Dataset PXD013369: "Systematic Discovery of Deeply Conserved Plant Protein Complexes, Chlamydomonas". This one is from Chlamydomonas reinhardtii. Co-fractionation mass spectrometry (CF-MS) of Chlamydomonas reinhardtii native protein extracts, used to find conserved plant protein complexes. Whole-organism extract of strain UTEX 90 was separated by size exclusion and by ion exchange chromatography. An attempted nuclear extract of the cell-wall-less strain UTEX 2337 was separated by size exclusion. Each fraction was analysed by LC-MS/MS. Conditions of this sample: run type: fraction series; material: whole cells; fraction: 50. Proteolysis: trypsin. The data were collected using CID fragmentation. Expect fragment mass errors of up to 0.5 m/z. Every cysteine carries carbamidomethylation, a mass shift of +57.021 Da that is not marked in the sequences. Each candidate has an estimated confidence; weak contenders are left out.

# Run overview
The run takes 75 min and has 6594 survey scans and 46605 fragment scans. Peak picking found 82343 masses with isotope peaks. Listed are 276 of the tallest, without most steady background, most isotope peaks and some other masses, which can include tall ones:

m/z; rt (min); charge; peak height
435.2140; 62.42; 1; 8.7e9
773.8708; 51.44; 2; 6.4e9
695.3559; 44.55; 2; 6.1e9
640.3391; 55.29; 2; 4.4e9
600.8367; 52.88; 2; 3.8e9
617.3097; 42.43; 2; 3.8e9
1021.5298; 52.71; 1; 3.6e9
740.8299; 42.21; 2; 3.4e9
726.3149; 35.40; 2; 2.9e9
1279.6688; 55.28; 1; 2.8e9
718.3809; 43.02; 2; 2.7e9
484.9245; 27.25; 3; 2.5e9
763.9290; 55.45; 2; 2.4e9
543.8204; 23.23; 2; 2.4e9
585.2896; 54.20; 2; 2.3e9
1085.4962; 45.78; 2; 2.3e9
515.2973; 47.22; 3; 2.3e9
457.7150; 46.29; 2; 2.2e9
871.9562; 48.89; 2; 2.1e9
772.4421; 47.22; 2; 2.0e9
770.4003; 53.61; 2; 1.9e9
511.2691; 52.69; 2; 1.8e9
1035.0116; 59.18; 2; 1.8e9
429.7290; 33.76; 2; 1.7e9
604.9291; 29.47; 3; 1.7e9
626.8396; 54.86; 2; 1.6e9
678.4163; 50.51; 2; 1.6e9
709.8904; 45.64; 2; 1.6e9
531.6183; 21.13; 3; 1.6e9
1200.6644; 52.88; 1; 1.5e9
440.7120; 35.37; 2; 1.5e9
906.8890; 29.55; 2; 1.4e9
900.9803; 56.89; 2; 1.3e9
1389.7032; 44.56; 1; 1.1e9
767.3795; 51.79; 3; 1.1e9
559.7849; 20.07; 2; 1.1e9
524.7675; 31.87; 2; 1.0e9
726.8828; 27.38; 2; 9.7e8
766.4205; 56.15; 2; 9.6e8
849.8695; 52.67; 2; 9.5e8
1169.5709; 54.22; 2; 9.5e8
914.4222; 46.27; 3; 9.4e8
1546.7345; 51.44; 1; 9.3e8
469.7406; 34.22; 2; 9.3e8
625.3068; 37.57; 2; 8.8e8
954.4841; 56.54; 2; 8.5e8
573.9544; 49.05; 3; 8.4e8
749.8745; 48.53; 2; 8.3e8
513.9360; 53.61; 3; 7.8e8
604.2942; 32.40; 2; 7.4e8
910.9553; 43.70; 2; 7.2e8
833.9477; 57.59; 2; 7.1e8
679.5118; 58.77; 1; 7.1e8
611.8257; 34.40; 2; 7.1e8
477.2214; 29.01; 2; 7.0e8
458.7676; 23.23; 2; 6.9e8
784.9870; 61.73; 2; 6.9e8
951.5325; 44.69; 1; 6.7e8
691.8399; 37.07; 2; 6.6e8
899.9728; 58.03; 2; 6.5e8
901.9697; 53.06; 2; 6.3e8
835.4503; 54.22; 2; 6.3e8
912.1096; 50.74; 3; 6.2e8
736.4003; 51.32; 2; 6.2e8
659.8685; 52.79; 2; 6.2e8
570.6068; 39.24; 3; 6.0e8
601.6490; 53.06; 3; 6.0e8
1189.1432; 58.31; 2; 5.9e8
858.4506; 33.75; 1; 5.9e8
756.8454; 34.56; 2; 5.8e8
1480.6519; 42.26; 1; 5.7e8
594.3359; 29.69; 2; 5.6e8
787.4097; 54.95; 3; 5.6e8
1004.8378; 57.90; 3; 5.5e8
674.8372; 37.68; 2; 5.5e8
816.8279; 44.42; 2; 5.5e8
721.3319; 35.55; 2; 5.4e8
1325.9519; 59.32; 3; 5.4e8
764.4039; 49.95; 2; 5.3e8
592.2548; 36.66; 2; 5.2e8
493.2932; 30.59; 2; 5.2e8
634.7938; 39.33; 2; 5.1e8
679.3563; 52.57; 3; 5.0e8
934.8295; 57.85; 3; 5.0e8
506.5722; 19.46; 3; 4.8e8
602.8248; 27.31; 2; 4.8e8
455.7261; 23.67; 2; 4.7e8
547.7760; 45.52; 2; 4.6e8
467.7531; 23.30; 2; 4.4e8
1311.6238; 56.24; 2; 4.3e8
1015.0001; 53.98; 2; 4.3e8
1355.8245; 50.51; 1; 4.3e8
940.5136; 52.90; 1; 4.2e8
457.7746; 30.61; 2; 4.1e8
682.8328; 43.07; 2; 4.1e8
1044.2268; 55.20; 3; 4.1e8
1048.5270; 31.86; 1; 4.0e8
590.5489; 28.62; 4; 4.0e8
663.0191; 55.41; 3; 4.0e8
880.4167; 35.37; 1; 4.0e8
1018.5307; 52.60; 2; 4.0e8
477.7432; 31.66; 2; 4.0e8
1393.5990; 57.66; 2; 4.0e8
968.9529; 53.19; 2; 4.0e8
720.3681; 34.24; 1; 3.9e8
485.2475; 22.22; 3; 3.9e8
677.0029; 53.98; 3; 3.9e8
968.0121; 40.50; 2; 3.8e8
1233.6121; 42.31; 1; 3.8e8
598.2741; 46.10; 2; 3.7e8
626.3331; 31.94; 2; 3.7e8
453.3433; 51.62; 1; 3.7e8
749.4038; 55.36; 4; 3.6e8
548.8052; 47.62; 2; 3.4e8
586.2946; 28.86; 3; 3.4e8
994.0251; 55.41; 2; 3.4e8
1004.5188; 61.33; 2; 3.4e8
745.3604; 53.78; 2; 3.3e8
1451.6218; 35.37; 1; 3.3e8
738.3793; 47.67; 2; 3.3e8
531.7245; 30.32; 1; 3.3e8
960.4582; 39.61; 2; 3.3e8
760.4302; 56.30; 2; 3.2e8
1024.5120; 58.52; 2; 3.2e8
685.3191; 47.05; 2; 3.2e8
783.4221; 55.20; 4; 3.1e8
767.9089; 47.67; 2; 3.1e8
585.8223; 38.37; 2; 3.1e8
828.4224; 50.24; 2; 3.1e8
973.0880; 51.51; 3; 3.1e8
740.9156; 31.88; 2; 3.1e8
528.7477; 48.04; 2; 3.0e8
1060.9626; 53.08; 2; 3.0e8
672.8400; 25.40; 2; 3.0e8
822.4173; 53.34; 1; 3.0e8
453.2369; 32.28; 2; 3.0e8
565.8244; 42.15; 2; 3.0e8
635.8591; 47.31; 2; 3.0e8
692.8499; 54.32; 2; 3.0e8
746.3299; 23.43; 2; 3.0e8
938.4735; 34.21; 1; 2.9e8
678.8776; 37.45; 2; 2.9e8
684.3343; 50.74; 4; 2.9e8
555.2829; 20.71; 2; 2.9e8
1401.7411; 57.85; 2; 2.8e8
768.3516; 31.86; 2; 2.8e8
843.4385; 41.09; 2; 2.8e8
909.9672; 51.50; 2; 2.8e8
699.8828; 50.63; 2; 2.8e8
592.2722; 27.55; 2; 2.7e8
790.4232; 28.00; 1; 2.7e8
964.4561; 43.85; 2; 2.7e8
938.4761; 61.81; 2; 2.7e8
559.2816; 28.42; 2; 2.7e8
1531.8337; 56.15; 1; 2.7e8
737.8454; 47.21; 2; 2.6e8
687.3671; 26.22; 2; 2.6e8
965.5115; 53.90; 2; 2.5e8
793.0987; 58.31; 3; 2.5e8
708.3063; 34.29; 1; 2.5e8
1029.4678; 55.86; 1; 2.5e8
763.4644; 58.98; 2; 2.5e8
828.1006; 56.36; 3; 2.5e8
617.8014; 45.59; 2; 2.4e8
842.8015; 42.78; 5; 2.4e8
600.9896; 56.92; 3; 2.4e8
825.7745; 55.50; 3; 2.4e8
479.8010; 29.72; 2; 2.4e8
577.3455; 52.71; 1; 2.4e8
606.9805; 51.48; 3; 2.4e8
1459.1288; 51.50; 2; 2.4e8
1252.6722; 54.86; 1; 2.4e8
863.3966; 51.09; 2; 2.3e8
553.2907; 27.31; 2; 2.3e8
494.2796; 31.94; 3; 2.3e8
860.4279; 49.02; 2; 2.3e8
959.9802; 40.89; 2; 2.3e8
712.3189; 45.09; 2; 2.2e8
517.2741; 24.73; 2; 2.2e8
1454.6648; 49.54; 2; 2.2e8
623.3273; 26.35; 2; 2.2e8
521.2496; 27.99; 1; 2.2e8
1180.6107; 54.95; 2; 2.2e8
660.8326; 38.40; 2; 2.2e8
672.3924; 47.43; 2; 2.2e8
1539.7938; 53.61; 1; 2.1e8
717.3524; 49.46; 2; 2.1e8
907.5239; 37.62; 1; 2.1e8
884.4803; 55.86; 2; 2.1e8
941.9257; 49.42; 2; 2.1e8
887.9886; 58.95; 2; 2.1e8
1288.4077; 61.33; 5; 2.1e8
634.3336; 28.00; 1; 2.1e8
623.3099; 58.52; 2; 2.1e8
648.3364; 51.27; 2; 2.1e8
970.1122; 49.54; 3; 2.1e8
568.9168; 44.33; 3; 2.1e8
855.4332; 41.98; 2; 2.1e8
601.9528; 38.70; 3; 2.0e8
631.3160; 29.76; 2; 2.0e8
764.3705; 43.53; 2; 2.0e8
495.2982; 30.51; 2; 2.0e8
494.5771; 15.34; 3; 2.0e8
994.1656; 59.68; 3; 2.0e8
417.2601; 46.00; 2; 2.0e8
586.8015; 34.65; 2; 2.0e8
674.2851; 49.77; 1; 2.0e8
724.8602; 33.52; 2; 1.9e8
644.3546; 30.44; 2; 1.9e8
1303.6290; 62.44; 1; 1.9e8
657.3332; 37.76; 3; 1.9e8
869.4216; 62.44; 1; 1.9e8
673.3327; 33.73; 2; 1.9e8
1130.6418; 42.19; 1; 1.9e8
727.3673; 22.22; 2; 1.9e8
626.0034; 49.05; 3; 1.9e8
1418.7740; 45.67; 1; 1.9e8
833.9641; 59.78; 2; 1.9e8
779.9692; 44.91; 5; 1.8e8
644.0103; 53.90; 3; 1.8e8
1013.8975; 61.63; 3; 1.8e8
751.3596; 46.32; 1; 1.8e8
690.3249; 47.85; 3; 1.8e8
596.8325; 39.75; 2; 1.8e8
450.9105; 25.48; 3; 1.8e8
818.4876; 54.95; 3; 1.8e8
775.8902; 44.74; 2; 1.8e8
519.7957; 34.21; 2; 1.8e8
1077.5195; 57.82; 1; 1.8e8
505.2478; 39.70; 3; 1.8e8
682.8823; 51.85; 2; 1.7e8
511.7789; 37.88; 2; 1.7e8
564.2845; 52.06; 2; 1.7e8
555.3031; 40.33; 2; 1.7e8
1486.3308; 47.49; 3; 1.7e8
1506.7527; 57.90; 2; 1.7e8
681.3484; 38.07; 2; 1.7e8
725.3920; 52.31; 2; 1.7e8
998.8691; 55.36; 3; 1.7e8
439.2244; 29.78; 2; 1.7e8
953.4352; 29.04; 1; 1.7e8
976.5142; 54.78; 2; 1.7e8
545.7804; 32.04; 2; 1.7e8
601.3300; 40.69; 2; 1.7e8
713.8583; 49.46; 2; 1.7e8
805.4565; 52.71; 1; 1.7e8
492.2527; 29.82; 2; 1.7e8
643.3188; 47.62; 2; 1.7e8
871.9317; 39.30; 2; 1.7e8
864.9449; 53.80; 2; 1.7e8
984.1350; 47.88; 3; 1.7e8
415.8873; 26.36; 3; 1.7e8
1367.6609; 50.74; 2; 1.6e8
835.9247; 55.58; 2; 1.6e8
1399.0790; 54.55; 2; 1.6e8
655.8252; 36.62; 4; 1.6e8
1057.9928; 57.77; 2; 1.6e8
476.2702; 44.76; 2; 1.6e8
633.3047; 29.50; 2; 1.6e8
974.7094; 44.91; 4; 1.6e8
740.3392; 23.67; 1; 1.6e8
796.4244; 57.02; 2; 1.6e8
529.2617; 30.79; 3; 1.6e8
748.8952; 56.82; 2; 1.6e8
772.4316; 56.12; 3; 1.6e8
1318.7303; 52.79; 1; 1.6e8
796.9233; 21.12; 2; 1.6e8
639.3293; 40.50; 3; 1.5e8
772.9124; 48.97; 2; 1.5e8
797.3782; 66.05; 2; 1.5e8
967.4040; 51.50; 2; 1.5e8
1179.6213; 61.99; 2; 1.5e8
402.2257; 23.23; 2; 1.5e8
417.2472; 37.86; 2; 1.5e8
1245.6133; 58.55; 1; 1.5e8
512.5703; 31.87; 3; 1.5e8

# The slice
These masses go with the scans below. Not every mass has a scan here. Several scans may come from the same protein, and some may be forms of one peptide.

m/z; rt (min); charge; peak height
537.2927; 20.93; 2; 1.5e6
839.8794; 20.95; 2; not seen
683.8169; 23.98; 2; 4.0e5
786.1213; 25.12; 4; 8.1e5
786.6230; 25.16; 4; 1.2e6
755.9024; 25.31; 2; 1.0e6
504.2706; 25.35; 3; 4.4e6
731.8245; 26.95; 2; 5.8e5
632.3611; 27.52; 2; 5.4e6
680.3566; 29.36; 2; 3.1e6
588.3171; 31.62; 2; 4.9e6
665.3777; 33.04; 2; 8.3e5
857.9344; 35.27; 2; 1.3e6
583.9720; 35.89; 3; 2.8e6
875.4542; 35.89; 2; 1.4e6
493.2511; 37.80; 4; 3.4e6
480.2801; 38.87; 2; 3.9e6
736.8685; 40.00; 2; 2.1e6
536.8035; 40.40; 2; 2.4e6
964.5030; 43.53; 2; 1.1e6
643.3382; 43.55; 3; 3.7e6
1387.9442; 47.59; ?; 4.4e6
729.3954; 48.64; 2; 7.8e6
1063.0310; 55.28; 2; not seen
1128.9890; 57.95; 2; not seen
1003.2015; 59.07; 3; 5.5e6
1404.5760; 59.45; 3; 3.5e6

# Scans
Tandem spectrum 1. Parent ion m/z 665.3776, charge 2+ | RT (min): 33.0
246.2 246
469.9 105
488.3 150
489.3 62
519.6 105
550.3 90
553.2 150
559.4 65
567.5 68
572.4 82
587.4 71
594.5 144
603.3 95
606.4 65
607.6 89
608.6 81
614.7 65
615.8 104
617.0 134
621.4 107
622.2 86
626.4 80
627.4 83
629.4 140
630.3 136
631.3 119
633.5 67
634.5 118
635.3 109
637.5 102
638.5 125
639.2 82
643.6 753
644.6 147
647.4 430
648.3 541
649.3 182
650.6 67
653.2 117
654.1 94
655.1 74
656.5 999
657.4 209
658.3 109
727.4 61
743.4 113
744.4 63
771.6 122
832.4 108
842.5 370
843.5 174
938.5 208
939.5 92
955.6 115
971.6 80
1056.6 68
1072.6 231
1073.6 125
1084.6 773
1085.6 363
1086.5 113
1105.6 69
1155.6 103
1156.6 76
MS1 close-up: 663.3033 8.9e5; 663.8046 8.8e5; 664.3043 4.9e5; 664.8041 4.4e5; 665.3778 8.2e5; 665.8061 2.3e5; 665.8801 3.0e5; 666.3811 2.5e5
Marked peaks: {"y2": 246.2, "b4 or y4": 488.3, "b5": 559.4, "y5": 587.4, "precursor-H2O 2+": 656.5, "b7": 743.4, "b7 isotope": 744.4, "y7": 771.6, "y8": 842.5, "y8 isotope": 843.5, "b9-NH3": 938.5, "b9-NH3 isotope": 939.5, "b9": 955.6, "y9": 971.6, "a10": 1056.6, "y10": 1072.6, "y10 isotope": 1073.6, "b10": 1084.6, "b10 isotope": 1085.6, "b11": 1155.6, "b11 isotope": 1156.6}
Proposed peptide: TRTEALAVLEAR
Confidence in the match: 0.99
Source protein: NUA/TPR/MLP1-2-like domain-containing protein (CHLRE_11g468356v5, A0A2K3D858)

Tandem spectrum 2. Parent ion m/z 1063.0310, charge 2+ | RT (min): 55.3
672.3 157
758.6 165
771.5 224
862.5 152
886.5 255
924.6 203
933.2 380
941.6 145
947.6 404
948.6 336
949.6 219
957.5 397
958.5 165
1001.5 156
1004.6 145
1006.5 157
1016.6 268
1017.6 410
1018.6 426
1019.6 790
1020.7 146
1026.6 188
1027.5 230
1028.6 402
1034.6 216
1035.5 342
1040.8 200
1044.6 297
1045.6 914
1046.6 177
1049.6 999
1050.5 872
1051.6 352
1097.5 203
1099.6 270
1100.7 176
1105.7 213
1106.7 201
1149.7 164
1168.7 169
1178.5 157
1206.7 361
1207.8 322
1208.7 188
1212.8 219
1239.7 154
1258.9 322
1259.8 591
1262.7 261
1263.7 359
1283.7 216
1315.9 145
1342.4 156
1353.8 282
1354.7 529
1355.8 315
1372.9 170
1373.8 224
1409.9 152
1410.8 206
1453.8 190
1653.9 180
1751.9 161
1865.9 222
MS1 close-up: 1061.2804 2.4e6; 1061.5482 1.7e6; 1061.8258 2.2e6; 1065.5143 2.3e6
Marked peaks: {"a9": 672.3, "y7": 758.6, "b10": 771.5, "y8": 886.5, "y9": 957.5, "y9 isotope": 958.5, "b13": 1026.6, "y23 2+": 1027.5, "y10": 1028.6, "b14": 1097.5, "y11": 1099.6, "y11 isotope": 1100.7, "b15": 1168.7, "y12": 1212.8, "b16": 1239.7, "y13": 1283.7, "y14": 1354.7, "y14 isotope": 1355.8, "a18": 1410.8, "b21": 1751.9}
Proposed peptide: AADGGGEAAAAALAAAQAELAQAR
Confidence in the match: 0.90
Source protein: NUA/TPR/MLP1-2-like domain-containing protein (CHLRE_11g468356v5, A0A2K3D858)

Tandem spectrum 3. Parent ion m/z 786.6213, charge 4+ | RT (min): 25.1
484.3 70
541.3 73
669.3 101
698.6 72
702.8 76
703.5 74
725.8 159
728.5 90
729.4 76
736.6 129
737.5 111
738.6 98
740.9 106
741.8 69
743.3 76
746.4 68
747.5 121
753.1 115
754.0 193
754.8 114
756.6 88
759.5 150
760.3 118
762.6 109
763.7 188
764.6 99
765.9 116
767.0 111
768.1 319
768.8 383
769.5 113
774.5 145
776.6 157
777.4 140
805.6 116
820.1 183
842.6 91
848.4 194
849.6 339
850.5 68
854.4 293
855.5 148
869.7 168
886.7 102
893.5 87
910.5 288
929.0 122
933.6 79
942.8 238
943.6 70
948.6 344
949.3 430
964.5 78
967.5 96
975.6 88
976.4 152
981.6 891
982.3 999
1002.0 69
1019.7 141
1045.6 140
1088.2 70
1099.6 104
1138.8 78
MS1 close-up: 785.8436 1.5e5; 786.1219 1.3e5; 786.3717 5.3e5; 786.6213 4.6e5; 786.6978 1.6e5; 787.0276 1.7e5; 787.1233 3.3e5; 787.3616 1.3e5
Marked peaks: {"y9 2+": 484.3, "y12 2+": 698.6, "b12 2+": 702.8, "b13-H2O 2+": 743.3, "y14 2+": 820.1, "y8": 854.4, "y8 isotope": 855.5, "y15 2+": 869.7, "y22 3+": 886.7, "y16 2+": 933.6, "y24 3+": 948.6, "y9": 967.5, "y25 3+": 981.6, "y17 2+": 1002.0, "b17 2+": 1019.7, "y18 2+": 1045.6, "b18 2+": 1088.2, "y19 2+": 1138.8}
Proposed peptide: AKVDADEHWSHQVNEYQHLGSQHQAAR picked at isotope +2
Confidence in the match: 0.95
Source protein: NUA/TPR/MLP1-2-like domain-containing protein (CHLRE_11g468356v5, A0A2K3D858)

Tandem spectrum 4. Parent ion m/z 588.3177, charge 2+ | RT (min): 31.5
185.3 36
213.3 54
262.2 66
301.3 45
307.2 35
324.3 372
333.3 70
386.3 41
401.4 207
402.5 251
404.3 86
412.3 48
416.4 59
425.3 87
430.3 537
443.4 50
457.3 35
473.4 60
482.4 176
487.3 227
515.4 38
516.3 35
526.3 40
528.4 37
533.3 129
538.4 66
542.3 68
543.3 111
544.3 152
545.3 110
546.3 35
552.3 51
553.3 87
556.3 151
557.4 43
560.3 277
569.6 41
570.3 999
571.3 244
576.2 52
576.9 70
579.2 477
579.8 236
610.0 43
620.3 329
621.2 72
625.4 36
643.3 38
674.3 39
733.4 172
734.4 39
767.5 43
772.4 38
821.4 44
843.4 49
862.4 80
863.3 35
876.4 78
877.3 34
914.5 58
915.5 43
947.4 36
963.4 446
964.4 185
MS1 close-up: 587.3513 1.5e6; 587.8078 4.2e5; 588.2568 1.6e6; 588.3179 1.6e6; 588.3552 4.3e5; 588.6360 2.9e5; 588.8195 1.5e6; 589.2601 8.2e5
Marked peaks: {"a2": 185.3, "b2": 213.3, "y2": 262.2, "y3": 333.3, "y4-H2O": 386.3, "y4": 404.3, "b4-H2O": 425.3, "b4": 443.4, "y9 2+": 482.4, "y5": 533.3, "b5": 556.3, "b5 isotope": 557.4, "precursor-H2O 2+": 579.2, "y6": 620.3, "y6 isotope": 621.2, "b6-H2O": 625.4, "b6": 643.3, "y7": 733.4, "y7 isotope": 734.4, "b7": 772.4, "b8": 843.4, "y8": 862.4, "y8 isotope": 863.3, "b9": 914.5, "b9 isotope": 915.5, "y9": 963.4, "y9 isotope": 964.4}
Proposed peptide: LVTELSEAASR
Confidence in the match: 0.99
Source protein: NUA/TPR/MLP1-2-like domain-containing protein (CHLRE_11g468356v5, A0A2K3D858)

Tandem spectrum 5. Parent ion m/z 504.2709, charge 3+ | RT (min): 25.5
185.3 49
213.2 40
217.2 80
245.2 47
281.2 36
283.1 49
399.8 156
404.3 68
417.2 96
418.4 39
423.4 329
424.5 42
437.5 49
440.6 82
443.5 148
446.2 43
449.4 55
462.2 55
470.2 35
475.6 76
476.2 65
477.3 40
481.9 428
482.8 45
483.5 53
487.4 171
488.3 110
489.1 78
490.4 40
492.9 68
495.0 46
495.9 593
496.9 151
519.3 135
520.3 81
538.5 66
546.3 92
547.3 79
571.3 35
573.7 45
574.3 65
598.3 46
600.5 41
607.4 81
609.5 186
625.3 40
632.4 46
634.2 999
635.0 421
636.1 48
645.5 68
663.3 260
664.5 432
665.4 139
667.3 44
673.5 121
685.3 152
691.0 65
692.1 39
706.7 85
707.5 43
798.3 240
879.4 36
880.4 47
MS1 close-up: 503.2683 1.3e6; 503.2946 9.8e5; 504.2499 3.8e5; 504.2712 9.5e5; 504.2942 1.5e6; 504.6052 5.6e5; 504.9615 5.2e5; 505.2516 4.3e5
Marked peaks: {"b9 2+": 440.6, "y4": 462.2, "y5": 519.3, "b6": 609.5, "y6": 632.4, "y13 2+": 663.3, "y14 2+": 706.7, "b9": 879.4}
Proposed peptide: VSALTHAAQIGETGR
Confidence in the match: 0.98
Source protein: NUA/TPR/MLP1-2-like domain-containing protein (CHLRE_11g468356v5, A0A2K3D858)

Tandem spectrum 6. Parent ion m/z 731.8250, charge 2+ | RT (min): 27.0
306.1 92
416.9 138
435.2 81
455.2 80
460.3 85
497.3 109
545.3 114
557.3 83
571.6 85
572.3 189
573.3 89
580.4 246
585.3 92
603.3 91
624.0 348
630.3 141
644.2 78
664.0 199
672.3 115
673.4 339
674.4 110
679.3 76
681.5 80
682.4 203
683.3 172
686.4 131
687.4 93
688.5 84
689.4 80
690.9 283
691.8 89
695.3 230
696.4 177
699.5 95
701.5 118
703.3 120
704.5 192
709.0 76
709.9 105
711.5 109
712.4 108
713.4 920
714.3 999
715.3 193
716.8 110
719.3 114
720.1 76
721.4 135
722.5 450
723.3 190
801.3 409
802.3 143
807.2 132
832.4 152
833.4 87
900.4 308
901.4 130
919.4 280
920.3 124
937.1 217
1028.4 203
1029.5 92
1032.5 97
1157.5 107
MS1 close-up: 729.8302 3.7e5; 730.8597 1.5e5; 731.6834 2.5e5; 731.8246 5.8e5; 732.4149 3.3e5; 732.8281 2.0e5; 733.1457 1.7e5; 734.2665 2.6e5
Marked peaks: {"y2": 306.1, "b4 or y3": 435.2, "b5-H2O": 545.3, "y4": 572.3, "y4 isotope": 573.3, "y9 2+": 580.4, "y10 2+": 624.0, "b6-H2O": 644.2, "y5": 673.4, "y5 isotope": 674.4, "y11-H2O 2+": 679.3, "precursor-H2O 2+": 722.5, "y6": 801.3, "y6 isotope": 802.3, "y7": 900.4, "y7 isotope": 901.4, "y8 or b9": 1028.4, "b10": 1157.5}
Proposed peptide: SESMQVQTHEMR
Confidence in the match: 0.99
Source protein: NUA/TPR/MLP1-2-like domain-containing protein (CHLRE_11g468356v5, A0A2K3D858)

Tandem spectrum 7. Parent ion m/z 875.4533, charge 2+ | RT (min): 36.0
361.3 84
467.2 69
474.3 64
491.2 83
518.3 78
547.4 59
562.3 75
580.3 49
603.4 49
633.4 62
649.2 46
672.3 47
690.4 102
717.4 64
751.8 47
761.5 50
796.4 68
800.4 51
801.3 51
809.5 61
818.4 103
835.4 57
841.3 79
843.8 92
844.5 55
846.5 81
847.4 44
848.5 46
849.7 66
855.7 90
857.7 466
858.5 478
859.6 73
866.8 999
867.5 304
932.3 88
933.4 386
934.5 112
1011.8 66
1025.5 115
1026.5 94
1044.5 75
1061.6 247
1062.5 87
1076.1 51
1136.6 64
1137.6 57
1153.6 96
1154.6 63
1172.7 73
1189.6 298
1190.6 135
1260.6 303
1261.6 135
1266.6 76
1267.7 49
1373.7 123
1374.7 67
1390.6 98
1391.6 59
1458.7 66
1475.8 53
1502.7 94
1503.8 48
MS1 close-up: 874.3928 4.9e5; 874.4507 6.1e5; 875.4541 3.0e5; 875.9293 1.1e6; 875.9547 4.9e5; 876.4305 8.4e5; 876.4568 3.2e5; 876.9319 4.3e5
Marked peaks: {"b4-NH3": 467.2, "y4": 518.3, "b5-NH3": 580.3, "y5": 633.4, "y11 2+": 690.4, "y6": 796.4, "b7-NH3": 809.5, "precursor-H2O 2+": 866.8, "y8": 1025.5, "y8 isotope": 1026.5, "y9-NH3": 1136.6, "y9-NH3 isotope": 1137.6, "y9": 1153.6, "y9 isotope": 1154.6, "y10": 1266.6, "y10 isotope": 1267.7, "b12-NH3": 1458.7, "b12": 1475.8}
Proposed peptide: QLELLQTQYDQDKK
Confidence in the match: 0.99
Source protein: NUA/TPR/MLP1-2-like domain-containing protein (CHLRE_11g468356v5, A0A2K3D858)

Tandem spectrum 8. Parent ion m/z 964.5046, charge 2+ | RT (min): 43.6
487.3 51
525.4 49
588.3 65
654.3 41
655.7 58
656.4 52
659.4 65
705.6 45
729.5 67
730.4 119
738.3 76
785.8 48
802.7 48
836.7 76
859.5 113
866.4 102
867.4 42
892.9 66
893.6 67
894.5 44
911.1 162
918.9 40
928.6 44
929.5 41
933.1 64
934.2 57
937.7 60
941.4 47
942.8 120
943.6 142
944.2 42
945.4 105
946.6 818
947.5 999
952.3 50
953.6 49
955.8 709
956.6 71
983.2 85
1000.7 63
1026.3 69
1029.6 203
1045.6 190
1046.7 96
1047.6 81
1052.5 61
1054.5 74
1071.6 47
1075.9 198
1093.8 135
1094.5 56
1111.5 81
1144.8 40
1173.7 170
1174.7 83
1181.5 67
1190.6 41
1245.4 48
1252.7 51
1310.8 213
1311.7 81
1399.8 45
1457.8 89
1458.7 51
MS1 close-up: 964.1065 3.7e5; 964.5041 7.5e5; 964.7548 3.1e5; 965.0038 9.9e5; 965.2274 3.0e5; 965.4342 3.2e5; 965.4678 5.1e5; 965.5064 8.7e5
Marked peaks: {"y4": 487.3, "y5": 588.3, "y6": 659.4, "y13 2+": 729.5, "y7": 730.4, "b6-NH3": 738.3, "y15 2+": 836.7, "y8": 859.5, "b7-NH3": 866.4, "b7-NH3 isotope": 867.4, "precursor-H2O 2+": 955.8, "y10": 1045.6, "y10 isotope": 1046.7, "b9-NH3": 1052.5, "y11": 1173.7, "y11 isotope": 1174.7, "b10-NH3": 1181.5, "b11-NH3": 1252.7, "y12": 1310.8, "y12 isotope": 1311.7, "y13": 1457.8, "y13 isotope": 1458.7}
Proposed peptide: QQTLFHQSVEAATAQLR
Confidence in the match: 0.99
Source protein: NUA/TPR/MLP1-2-like domain-containing protein (CHLRE_11g468356v5, A0A2K3D858)

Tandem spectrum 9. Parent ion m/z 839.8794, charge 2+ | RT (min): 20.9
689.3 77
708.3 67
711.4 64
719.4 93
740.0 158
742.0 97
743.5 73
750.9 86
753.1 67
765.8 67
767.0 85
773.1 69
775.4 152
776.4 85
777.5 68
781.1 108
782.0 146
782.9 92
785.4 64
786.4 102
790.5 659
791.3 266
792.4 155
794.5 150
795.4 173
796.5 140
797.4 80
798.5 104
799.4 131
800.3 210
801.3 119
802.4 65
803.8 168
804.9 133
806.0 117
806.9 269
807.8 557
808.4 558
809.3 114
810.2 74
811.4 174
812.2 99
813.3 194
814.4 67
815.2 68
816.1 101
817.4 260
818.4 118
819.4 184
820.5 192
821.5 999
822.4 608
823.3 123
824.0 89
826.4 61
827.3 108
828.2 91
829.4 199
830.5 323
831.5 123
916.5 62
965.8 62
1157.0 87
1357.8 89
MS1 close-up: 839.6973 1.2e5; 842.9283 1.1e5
Marked peaks: {"y5": 689.3, "y12 2+": 740.0, "y6-NH3": 800.3, "y6-NH3 isotope": 801.3, "y6": 817.4, "y6 isotope": 818.4, "precursor-H2O 2+": 830.5, "y7": 916.5, "b12": 1357.8}
Proposed peptide: SLSESMQVQTHEM[Oxidation]R
Confidence in the match: 0.90
Source protein: NUA/TPR/MLP1-2-like domain-containing protein (CHLRE_11g468356v5, A0A2K3D858)

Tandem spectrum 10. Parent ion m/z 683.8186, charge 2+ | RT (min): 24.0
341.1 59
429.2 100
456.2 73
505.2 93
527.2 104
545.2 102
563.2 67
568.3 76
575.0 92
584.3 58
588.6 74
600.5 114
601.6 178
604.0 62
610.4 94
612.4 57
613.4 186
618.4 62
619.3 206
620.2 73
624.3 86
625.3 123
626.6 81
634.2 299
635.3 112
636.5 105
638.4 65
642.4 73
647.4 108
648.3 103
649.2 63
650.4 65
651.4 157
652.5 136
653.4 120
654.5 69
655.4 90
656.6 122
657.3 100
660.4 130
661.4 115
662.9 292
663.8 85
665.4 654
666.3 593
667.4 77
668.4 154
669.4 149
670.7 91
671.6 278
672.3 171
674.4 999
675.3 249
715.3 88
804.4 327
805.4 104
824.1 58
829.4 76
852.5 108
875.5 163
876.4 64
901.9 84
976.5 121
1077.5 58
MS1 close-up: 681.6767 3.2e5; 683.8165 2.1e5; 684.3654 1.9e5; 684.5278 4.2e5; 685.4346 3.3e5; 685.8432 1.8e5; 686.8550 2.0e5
Marked peaks: {"y4": 505.2, "b6-H2O": 545.2, "b6": 563.2, "y11 2+": 575.0, "y5": 634.2, "y5 isotope": 635.3, "precursor-H2O 2+": 674.4, "b8-H2O": 715.3, "y7": 804.4, "y7 isotope": 805.4, "y8": 875.5, "y8 isotope": 876.4, "y9": 976.5, "y10": 1077.5}
Proposed peptide: SMATTAGLEESNR
Confidence in the match: 0.99
Source protein: NUA/TPR/MLP1-2-like domain-containing protein (CHLRE_11g468356v5, A0A2K3D858)

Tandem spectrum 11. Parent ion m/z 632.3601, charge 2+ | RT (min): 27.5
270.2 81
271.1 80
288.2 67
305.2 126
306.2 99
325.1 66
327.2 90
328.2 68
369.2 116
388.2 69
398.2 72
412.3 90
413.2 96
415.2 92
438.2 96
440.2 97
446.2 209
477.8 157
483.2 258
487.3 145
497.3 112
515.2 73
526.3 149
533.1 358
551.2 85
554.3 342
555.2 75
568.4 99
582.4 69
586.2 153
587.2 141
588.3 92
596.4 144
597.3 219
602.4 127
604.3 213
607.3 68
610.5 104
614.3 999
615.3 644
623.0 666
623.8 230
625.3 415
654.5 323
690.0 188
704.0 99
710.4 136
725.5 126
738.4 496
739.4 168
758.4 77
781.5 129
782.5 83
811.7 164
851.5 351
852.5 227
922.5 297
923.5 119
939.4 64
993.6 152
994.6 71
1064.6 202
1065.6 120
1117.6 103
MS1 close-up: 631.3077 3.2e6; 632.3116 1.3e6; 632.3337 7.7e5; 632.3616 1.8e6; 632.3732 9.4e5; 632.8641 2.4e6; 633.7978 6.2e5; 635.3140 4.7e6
Marked peaks: {"b3": 271.1, "b4-NH3": 325.1, "y3": 412.3, "b5": 413.2, "y4": 483.2, "y10 2+": 497.3, "b6": 526.3, "y11 2+": 533.1, "y5": 554.3, "y5 isotope": 555.2, "y6-H2O": 607.3, "precursor-H2O 2+": 623.0, "y6": 625.3, "b8": 710.4, "y7": 738.4, "y7 isotope": 739.4, "b9": 781.5, "b9 isotope": 782.5, "y8": 851.5, "y9": 922.5, "y9 isotope": 923.5, "y10": 993.6, "y10 isotope": 994.6, "y11": 1064.6, "y11 isotope": 1065.6, "b12": 1117.6}
Proposed peptide: AQAAALLAAAQHK
Confidence in the match: 0.99
Source protein: NUA/TPR/MLP1-2-like domain-containing protein (CHLRE_11g468356v5, A0A2K3D858)

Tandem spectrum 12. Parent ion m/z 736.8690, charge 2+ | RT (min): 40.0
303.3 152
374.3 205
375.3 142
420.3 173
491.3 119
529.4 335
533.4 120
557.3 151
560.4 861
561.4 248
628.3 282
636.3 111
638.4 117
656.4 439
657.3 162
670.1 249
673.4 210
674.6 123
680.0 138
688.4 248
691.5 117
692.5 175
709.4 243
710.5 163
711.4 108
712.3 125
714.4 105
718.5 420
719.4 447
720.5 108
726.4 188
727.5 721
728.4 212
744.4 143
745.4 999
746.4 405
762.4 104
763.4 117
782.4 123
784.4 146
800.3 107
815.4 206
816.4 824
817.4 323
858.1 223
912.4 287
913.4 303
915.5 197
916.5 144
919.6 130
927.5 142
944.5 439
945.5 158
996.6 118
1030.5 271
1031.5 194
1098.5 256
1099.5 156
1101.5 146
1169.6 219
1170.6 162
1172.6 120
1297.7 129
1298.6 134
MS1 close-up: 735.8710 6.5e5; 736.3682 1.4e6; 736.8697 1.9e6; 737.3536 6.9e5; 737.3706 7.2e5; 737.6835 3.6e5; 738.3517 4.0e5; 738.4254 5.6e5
Marked peaks: {"y2": 303.3, "y3": 374.3, "b6": 557.3, "y4": 560.4, "y4 isotope": 561.4, "y12 2+": 636.3, "b7-H2O": 638.4, "b7": 656.4, "b7 isotope": 657.3, "y5": 688.4, "b8-H2O": 709.4, "y6": 745.4, "y6 isotope": 746.4, "b9": 784.4, "y7": 816.4, "y7 isotope": 817.4, "b10": 912.4, "y8": 915.5, "y8 isotope": 916.5, "y9": 1030.5, "y9 isotope": 1031.5, "b11": 1098.5, "b11 isotope": 1099.5, "y10": 1101.5, "b12": 1169.6, "b12 isotope": 1170.6, "y11": 1172.6, "b13": 1297.7}
Proposed peptide: AEVAADVAGQWAQR picked at isotope +1
Confidence in the match: 0.99
Source protein: NUA/TPR/MLP1-2-like domain-containing protein (CHLRE_11g468356v5, A0A2K3D858)

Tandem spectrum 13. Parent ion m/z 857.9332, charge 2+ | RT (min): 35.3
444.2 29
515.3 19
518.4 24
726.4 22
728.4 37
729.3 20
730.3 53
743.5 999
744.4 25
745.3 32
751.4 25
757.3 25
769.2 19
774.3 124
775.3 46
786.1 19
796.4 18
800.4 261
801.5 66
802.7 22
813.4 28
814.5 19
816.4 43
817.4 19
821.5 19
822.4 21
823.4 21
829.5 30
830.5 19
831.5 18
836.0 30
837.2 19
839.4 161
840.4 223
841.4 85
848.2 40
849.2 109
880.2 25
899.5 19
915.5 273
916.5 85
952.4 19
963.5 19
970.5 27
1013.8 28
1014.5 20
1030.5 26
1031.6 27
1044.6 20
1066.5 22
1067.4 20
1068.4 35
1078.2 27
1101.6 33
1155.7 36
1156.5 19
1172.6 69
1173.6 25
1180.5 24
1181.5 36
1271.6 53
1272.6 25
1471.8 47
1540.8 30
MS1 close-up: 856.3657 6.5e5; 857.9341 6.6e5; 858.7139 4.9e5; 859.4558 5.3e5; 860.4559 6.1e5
Marked peaks: {"b4": 444.2, "y6-NH3": 728.4, "y6-NH3 isotope": 729.3, "y6": 745.3, "b8": 800.4, "b8 isotope": 801.5, "y7": 816.4, "y7 isotope": 817.4, "precursor-H2O 2+": 849.2, "b9": 899.5, "y8": 915.5, "y8 isotope": 916.5, "b10": 970.5, "y9": 1030.5, "y10": 1101.6, "y11": 1172.6, "y11 isotope": 1173.6, "y12": 1271.6, "y12 isotope": 1272.6, "y14": 1471.8, "b15": 1540.8}
Proposed peptide: SRAEVAADVAGQWAQR
Confidence in the match: 0.99
Source protein: NUA/TPR/MLP1-2-like domain-containing protein (CHLRE_11g468356v5, A0A2K3D858)

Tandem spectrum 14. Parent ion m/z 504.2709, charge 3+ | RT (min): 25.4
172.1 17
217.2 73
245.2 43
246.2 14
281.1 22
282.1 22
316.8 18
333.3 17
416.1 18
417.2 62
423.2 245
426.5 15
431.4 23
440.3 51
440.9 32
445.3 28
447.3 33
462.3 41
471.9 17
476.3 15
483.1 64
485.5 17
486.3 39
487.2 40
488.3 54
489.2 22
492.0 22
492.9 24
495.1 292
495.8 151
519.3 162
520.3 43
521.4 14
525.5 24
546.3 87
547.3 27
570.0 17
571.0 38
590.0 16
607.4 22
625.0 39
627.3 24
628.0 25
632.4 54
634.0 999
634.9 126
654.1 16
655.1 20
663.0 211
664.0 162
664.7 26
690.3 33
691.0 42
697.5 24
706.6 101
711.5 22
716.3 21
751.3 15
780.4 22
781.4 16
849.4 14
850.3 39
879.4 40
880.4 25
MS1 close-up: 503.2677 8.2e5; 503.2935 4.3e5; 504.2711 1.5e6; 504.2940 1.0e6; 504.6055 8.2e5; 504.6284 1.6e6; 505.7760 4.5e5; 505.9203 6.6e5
The same precursor as scan 5 and at about the same time. Shared peaks include scan 5's b9, b9 2+, y4, y5, y6, y13 2+ and y14 2+.
Marked peaks: {"b9 2+": 440.3, "y4-NH3": 445.3, "y4": 462.3, "y5": 519.3, "b11 2+": 525.5, "y11 2+": 571.0, "y6": 632.4, "y13 2+": 663.0, "y14 2+": 706.6, "b9": 879.4, "b9 isotope": 880.4}
Proposed peptide: VSALTHAAQIGETGR
Confidence in the match: 0.99
Source protein: NUA/TPR/MLP1-2-like domain-containing protein (CHLRE_11g468356v5, A0A2K3D858)

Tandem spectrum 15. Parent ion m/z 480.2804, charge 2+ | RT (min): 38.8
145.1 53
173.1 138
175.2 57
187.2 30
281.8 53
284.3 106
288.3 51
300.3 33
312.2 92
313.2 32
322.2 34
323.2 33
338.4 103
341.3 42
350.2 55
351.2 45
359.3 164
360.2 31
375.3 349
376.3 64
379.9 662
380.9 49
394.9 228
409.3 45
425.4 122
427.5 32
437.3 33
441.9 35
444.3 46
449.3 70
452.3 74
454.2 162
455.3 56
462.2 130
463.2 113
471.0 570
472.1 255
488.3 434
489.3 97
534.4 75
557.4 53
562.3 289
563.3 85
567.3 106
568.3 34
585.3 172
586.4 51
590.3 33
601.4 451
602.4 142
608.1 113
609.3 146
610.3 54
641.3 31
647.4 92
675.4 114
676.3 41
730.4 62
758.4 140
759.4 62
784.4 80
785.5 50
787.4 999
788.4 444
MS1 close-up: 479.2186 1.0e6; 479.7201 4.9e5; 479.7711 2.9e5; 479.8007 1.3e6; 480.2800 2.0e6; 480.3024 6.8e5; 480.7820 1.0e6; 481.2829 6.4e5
Marked peaks: {"a2": 145.1, "b2": 173.1, "y1": 175.2, "y2": 288.3, "b4": 359.3, "b4 isotope": 360.2, "y3": 375.3, "y3 isotope": 376.3, "a5": 444.3, "b5-H2O": 454.2, "b5-H2O isotope": 455.3, "precursor-H2O 2+": 471.0, "y4": 488.3, "y4 isotope": 489.3, "a6": 557.4, "b6-H2O": 567.3, "b6-H2O isotope": 568.3, "b6": 585.3, "b6 isotope": 586.4, "y5": 601.4, "y5 isotope": 602.4, "y6": 730.4, "b8": 785.5, "y7": 787.4, "y7 isotope": 788.4}
Proposed peptide: TAGELLSLR
Confidence in the match: 0.99
Source protein: NUA/TPR/MLP1-2-like domain-containing protein (CHLRE_11g468356v5, A0A2K3D858)

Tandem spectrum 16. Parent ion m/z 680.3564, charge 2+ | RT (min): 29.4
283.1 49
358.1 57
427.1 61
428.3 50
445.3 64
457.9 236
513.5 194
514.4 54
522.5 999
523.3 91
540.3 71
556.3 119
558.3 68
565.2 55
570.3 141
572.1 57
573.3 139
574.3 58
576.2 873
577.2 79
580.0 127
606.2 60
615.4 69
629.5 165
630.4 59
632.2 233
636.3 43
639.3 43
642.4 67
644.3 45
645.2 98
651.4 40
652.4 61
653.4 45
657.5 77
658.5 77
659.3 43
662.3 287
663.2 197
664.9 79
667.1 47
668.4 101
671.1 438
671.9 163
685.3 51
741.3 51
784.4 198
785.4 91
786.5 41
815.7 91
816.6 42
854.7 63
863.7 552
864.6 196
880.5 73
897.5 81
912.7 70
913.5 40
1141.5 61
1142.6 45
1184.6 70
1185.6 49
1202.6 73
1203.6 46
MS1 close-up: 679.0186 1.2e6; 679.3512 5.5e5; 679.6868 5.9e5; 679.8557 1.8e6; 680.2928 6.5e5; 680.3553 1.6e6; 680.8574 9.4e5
Marked peaks: {"y7 2+": 457.9, "y8-H2O 2+": 513.5, "y8 2+": 522.5, "b5-H2O": 540.3, "y4-NH3": 556.3, "b5": 558.3, "y4": 573.3, "y4 isotope": 574.3, "y9 2+": 580.0, "y10 2+": 636.3, "b6-H2O": 639.3, "b6": 657.5, "precursor-H2O 2+": 671.1, "y5-NH3": 685.3, "y6-NH3": 784.4, "y6-NH3 isotope": 785.4, "y7-NH3 or b8-NH3": 897.5, "y9-NH3": 1141.5, "y9-NH3 isotope": 1142.6, "b10": 1184.6, "b10 isotope": 1185.6}
Proposed peptide: SLDELVEQNRR picked at isotope +1
Confidence in the match: 0.99
Source protein: NUA/TPR/MLP1-2-like domain-containing protein (CHLRE_11g468356v5, A0A2K3D858)

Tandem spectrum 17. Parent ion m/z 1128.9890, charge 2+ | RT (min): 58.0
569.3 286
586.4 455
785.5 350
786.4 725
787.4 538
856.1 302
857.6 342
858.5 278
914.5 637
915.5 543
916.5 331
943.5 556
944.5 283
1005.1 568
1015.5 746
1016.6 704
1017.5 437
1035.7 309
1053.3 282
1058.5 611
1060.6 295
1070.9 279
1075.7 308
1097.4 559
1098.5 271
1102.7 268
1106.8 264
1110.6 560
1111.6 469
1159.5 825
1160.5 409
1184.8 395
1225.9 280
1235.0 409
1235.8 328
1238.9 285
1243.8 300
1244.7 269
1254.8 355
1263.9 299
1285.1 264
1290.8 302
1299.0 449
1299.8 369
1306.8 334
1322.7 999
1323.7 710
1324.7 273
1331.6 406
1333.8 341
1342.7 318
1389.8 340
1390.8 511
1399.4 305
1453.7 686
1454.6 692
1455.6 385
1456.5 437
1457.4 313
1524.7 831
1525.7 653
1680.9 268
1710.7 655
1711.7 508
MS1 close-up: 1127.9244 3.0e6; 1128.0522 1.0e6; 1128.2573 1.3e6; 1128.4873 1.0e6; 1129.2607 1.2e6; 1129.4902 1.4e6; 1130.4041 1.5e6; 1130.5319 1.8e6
Marked peaks: {"y4": 569.3, "y13 2+": 856.1, "y7": 943.5, "y7 isotope": 944.5, "y16 2+": 1035.7, "y8": 1058.5, "y9": 1159.5, "y9 isotope": 1160.5, "y10": 1322.7, "y10 isotope": 1323.7, "y11": 1453.7, "y11 isotope": 1454.6, "y12": 1524.7, "y12 isotope": 1525.7, "y13": 1710.7, "y13 isotope": 1711.7}
Proposed peptide: SVMEVWAMYTDMQDAWHR picked at isotope +1
Confidence in the match: 0.99
Source protein: NUA/TPR/MLP1-2-like domain-containing protein (CHLRE_11g468356v5, A0A2K3D858)

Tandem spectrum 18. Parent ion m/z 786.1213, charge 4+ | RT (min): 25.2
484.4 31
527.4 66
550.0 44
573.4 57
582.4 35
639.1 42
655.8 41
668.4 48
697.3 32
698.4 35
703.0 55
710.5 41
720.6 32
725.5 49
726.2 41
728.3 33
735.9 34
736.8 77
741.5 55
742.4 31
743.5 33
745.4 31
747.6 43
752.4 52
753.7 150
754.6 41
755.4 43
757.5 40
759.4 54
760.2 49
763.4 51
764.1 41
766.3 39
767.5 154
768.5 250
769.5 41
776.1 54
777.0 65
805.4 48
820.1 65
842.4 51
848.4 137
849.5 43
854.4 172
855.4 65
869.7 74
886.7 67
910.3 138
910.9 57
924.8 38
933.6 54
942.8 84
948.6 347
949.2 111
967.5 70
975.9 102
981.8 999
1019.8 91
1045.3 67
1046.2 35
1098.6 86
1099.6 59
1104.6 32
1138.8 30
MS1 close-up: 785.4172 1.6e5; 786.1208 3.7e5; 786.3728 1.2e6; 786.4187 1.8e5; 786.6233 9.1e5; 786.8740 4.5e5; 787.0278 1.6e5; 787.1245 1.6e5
Marked peaks: {"y6": 710.5, "b8-H2O or y21 3+": 848.4, "y8": 854.4, "y8 isotope": 855.4, "y23 3+": 910.3, "b24 3+ or y24-H2O 3+": 942.8, "y24 3+": 948.6, "y9": 967.5, "y25 3+": 981.8, "b17 2+": 1019.8, "y10": 1104.6}
Proposed peptide: AKVDADEHWSHQVNEYQHLGSQHQAAR
Confidence in the match: 0.99
Source protein: NUA/TPR/MLP1-2-like domain-containing protein (CHLRE_11g468356v5, A0A2K3D858)

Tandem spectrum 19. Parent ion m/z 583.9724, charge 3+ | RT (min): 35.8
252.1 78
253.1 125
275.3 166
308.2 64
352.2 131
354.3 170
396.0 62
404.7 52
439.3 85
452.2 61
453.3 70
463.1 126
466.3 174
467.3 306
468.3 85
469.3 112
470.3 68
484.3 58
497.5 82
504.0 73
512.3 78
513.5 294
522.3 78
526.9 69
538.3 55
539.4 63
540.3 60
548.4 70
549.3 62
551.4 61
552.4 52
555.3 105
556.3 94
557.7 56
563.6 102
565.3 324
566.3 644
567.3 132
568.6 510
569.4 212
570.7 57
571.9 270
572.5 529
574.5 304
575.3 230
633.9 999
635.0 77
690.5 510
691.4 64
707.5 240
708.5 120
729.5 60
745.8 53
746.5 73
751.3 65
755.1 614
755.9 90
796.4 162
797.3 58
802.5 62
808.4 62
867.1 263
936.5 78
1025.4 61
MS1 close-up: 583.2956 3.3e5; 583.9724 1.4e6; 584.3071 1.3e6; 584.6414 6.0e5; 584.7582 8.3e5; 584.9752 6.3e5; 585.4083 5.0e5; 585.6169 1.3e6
The same neutral mass as scan 7, at another charge and at about the same time. The peaks in common include that scan's y6, y8 and y11 2+.
Marked peaks: {"y2": 275.3, "b3-NH3": 354.3, "y7 2+": 463.1, "b4-H2O": 466.3, "b4-NH3": 467.3, "b4-NH3 isotope": 468.3, "b4": 484.3, "y8 2+": 513.5, "y10 2+": 633.9, "y11 2+": 690.5, "b6-H2O": 707.5, "b6-H2O isotope": 708.5, "y12 2+": 755.1, "y6": 796.4, "y6 isotope": 797.3, "b7-H2O": 808.4, "b8-H2O": 936.5, "y8": 1025.4}
Proposed peptide: QLELLQTQYDQDKK
Confidence in the match: 0.99
Source protein: NUA/TPR/MLP1-2-like domain-containing protein (CHLRE_11g468356v5, A0A2K3D858)

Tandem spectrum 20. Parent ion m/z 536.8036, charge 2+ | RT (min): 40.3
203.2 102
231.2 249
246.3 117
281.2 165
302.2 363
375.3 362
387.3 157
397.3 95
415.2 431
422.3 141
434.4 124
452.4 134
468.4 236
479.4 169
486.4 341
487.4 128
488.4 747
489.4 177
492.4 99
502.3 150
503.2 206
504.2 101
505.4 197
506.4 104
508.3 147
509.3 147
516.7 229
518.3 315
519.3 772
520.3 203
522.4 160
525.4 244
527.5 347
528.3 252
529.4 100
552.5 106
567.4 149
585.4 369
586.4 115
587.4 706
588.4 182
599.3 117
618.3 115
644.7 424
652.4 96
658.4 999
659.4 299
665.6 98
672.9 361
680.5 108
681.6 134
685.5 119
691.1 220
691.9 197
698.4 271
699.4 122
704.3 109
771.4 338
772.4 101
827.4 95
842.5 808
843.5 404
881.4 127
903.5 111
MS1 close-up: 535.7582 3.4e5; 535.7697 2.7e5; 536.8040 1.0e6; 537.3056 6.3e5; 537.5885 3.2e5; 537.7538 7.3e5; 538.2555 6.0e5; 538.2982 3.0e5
Against scan 1, this peptide measures about 257.15 Da lighter. Recurring here: scan 1's y2, y5, y7 and y8. Shifted by that mass: that scan's b5 to 302.2 (b3 here), b9 to 698.4 (b7 here), b10 to 827.4 (b8 here).
Marked peaks: {"a2": 203.2, "b2": 231.2, "y2": 246.3, "b3": 302.2, "y3": 375.3, "a4": 387.3, "b4-H2O": 397.3, "b4": 415.2, "b5-H2O": 468.4, "b5 or y9 2+": 486.4, "y4": 488.4, "y4 isotope": 489.4, "precursor-H2O 2+": 527.5, "b6-H2O": 567.4, "b6": 585.4, "b6 isotope": 586.4, "y5": 587.4, "y5 isotope": 588.4, "y6": 658.4, "y6 isotope": 659.4, "b7-H2O": 680.5, "b7": 698.4, "b7 isotope": 699.4, "y7": 771.4, "y7 isotope": 772.4, "b8": 827.4, "y8": 842.5, "y8 isotope": 843.5}
Proposed peptide: TEALAVLEAR
Confidence in the match: 0.99
Source protein: NUA/TPR/MLP1-2-like domain-containing protein (CHLRE_11g468356v5, A0A2K3D858)

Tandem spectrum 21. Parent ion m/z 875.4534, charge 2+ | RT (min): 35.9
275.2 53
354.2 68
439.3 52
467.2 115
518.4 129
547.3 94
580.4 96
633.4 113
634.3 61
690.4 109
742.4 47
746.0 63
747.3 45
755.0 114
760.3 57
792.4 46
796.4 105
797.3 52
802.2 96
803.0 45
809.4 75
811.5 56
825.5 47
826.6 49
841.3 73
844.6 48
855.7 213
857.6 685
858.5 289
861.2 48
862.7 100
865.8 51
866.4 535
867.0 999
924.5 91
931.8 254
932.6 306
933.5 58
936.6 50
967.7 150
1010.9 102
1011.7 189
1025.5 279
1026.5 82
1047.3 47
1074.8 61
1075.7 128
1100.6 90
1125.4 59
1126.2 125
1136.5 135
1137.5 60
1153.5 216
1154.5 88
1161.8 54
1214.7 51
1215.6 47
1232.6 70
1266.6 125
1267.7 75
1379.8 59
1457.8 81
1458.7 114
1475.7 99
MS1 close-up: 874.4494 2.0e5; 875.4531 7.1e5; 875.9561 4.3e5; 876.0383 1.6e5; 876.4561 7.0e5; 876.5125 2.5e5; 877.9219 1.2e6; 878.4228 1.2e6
Same precursor as scan 7 and at about the same time. Recurring here: scan 7's b12, y4, y5, y6, y8, y9, y10 and y11 2+.
Marked peaks: {"y2": 275.2, "b3-NH3": 354.2, "b4-NH3": 467.2, "y4": 518.4, "b5-NH3": 580.4, "y5": 633.4, "y5 isotope": 634.3, "y11 2+": 690.4, "y12-H2O 2+": 746.0, "y12 2+": 755.0, "y6": 796.4, "y6 isotope": 797.3, "y13 2+": 811.5, "b7": 826.6, "precursor-H2O 2+": 866.4, "y7": 924.5, "b8-H2O": 936.6, "y8": 1025.5, "y8 isotope": 1026.5, "b9-NH3": 1100.6, "y9-NH3": 1136.5, "y9-NH3 isotope": 1137.5, "y9": 1153.5, "y9 isotope": 1154.5, "b10-H2O": 1214.7, "b10": 1232.6, "y10": 1266.6, "y10 isotope": 1267.7, "y11": 1379.8, "b12-H2O": 1457.8, "b12-NH3": 1458.7, "b12": 1475.7}
Proposed peptide: QLELLQTQYDQDKK
Confidence in the match: 0.99
Source protein: NUA/TPR/MLP1-2-like domain-containing protein (CHLRE_11g468356v5, A0A2K3D858)

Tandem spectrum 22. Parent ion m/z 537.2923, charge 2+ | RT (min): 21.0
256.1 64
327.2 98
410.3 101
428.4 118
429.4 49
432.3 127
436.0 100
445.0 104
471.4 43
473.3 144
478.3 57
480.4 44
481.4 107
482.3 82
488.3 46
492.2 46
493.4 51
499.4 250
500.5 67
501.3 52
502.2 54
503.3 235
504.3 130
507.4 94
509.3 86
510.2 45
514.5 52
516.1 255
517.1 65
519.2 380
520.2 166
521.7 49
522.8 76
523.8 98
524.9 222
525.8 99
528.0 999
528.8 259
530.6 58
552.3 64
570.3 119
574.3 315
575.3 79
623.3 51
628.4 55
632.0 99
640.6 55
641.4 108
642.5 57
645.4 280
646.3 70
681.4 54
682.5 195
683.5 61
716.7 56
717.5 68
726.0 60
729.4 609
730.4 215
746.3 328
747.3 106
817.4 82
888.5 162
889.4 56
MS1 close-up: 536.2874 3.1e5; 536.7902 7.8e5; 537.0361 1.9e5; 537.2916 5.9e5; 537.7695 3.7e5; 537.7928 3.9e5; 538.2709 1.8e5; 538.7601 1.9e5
Marked peaks: {"b3": 256.1, "b4": 327.2, "b5-H2O": 410.3, "b5": 428.4, "y4": 432.3, "y10 2+": 445.0, "y11 2+": 480.4, "b6-H2O": 481.4, "b6": 499.4, "b6 isotope": 500.5, "y5": 503.3, "precursor-H2O 2+": 528.0, "b7-H2O": 552.3, "b7": 570.3, "y6": 574.3, "y6 isotope": 575.3, "y7-NH3": 628.4, "b8": 641.4, "b8 isotope": 642.5, "y7": 645.4, "y7 isotope": 646.3, "y8-NH3": 729.4, "y8-NH3 isotope": 730.4, "y8": 746.3, "y8 isotope": 747.3, "y9": 817.4, "y10": 888.5, "y10 isotope": 889.4}
Proposed peptide: LAAATAAADAAR picked at isotope +1
Confidence in the match: 0.99
Source protein: NUA/TPR/MLP1-2-like domain-containing protein (CHLRE_11g468356v5, A0A2K3D858)

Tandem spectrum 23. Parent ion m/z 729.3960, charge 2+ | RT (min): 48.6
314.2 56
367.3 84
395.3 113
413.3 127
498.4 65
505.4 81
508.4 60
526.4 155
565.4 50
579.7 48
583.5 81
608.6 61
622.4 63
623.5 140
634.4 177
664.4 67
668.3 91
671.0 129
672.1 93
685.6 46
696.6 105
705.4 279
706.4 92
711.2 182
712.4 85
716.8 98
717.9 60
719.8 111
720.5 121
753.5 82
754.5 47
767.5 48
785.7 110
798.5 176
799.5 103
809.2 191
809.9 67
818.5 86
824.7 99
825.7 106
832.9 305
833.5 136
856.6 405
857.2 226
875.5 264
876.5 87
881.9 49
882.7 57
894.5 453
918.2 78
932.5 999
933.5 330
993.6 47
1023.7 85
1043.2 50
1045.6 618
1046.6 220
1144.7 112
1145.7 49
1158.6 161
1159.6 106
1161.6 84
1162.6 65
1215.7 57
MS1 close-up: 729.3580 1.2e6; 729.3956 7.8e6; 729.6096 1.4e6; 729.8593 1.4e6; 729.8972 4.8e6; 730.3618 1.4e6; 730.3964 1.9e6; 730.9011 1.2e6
Marked peaks: {"b3": 314.2, "b4-H2O": 395.3, "b4": 413.3, "a5": 498.4, "y5": 505.4, "b5-H2O": 508.4, "b5": 526.4, "b6-H2O": 565.4, "b6": 583.5, "y13 2+": 608.6, "b7-H2O": 622.4, "y6": 634.4, "y7": 705.4, "y7 isotope": 706.4, "precursor-H2O 2+": 720.5, "b8": 753.5, "b8 isotope": 754.5, "y8": 818.5, "b9": 824.7, "y9": 875.5, "y9 isotope": 876.5, "y10": 932.5, "y10 isotope": 933.5, "y11": 1045.6, "y11 isotope": 1046.6, "y12": 1144.7, "y12 isotope": 1145.7, "y13": 1215.7}
Proposed peptide: ELAVLGGLAEESAAK
Confidence in the match: 0.99
Source protein: NUA/TPR/MLP1-2-like domain-containing protein (CHLRE_11g468356v5, A0A2K3D858)

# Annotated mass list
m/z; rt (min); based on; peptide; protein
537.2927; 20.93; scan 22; LAAATAAADAAR picked at isotope +1; NUA/TPR/MLP1-2-like domain-containing protein (A0A2K3D858)
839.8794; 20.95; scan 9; SLSESMQVQTHEM[Oxidation]R; NUA/TPR/MLP1-2-like domain-containing protein (A0A2K3D858)
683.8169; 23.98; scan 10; SMATTAGLEESNR; NUA/TPR/MLP1-2-like domain-containing protein (A0A2K3D858)
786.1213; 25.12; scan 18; AKVDADEHWSHQVNEYQHLGSQHQAAR; NUA/TPR/MLP1-2-like domain-containing protein (A0A2K3D858)
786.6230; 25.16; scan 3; AKVDADEHWSHQVNEYQHLGSQHQAAR picked at isotope +2; NUA/TPR/MLP1-2-like domain-containing protein (A0A2K3D858)
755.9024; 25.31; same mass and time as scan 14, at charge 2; VSALTHAAQIGETGR; NUA/TPR/MLP1-2-like domain-containing protein (A0A2K3D858)
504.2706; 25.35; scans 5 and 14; VSALTHAAQIGETGR; NUA/TPR/MLP1-2-like domain-containing protein (A0A2K3D858)
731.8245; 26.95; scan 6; SESMQVQTHEMR; NUA/TPR/MLP1-2-like domain-containing protein (A0A2K3D858)
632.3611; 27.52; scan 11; AQAAALLAAAQHK; NUA/TPR/MLP1-2-like domain-containing protein (A0A2K3D858)
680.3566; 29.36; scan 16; SLDELVEQNRR picked at isotope +1; NUA/TPR/MLP1-2-like domain-containing protein (A0A2K3D858)
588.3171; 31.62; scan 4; LVTELSEAASR; NUA/TPR/MLP1-2-like domain-containing protein (A0A2K3D858)
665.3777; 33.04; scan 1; TRTEALAVLEAR; NUA/TPR/MLP1-2-like domain-containing protein (A0A2K3D858)
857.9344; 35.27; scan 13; SRAEVAADVAGQWAQR; NUA/TPR/MLP1-2-like domain-containing protein (A0A2K3D858)
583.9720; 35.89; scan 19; QLELLQTQYDQDKK; NUA/TPR/MLP1-2-like domain-containing protein (A0A2K3D858)
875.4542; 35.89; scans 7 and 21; QLELLQTQYDQDKK; NUA/TPR/MLP1-2-like domain-containing protein (A0A2K3D858)
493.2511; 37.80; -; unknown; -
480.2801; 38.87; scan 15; TAGELLSLR; NUA/TPR/MLP1-2-like domain-containing protein (A0A2K3D858)
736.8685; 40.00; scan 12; AEVAADVAGQWAQR picked at isotope +1; NUA/TPR/MLP1-2-like domain-containing protein (A0A2K3D858)
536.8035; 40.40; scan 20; TEALAVLEAR; NUA/TPR/MLP1-2-like domain-containing protein (A0A2K3D858)
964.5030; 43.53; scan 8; QQTLFHQSVEAATAQLR; NUA/TPR/MLP1-2-like domain-containing protein (A0A2K3D858)
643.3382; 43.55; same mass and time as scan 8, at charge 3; QQTLFHQSVEAATAQLR; NUA/TPR/MLP1-2-like domain-containing protein (A0A2K3D858)
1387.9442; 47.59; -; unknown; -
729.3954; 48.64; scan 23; ELAVLGGLAEESAAK; NUA/TPR/MLP1-2-like domain-containing protein (A0A2K3D858)
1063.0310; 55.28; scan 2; AADGGGEAAAAALAAAQAELAQAR; NUA/TPR/MLP1-2-like domain-containing protein (A0A2K3D858)
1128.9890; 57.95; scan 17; SVMEVWAMYTDMQDAWHR picked at isotope +1; NUA/TPR/MLP1-2-like domain-containing protein (A0A2K3D858)
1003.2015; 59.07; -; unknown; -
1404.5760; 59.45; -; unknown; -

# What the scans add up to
- Scans 1, 2, 3, 4, 5, 6, 7, 8, 9, 10, 11, 12, 13, 14, 15, 16, 17, 18, 19, 20, 21, 22 and 23: 19 peptides of NUA/TPR/MLP1-2-like domain-containing protein (CHLRE_11g468356v5, A0A2K3D858). These scans cover residues 151-164, 191-199, 202-216, 243-269, 289-303, 419-436, 479-491, 598-608, 623-638, 652-662, 709-732, 744-757, 803-815, 832-855 and 914-930 of its 2692 residues.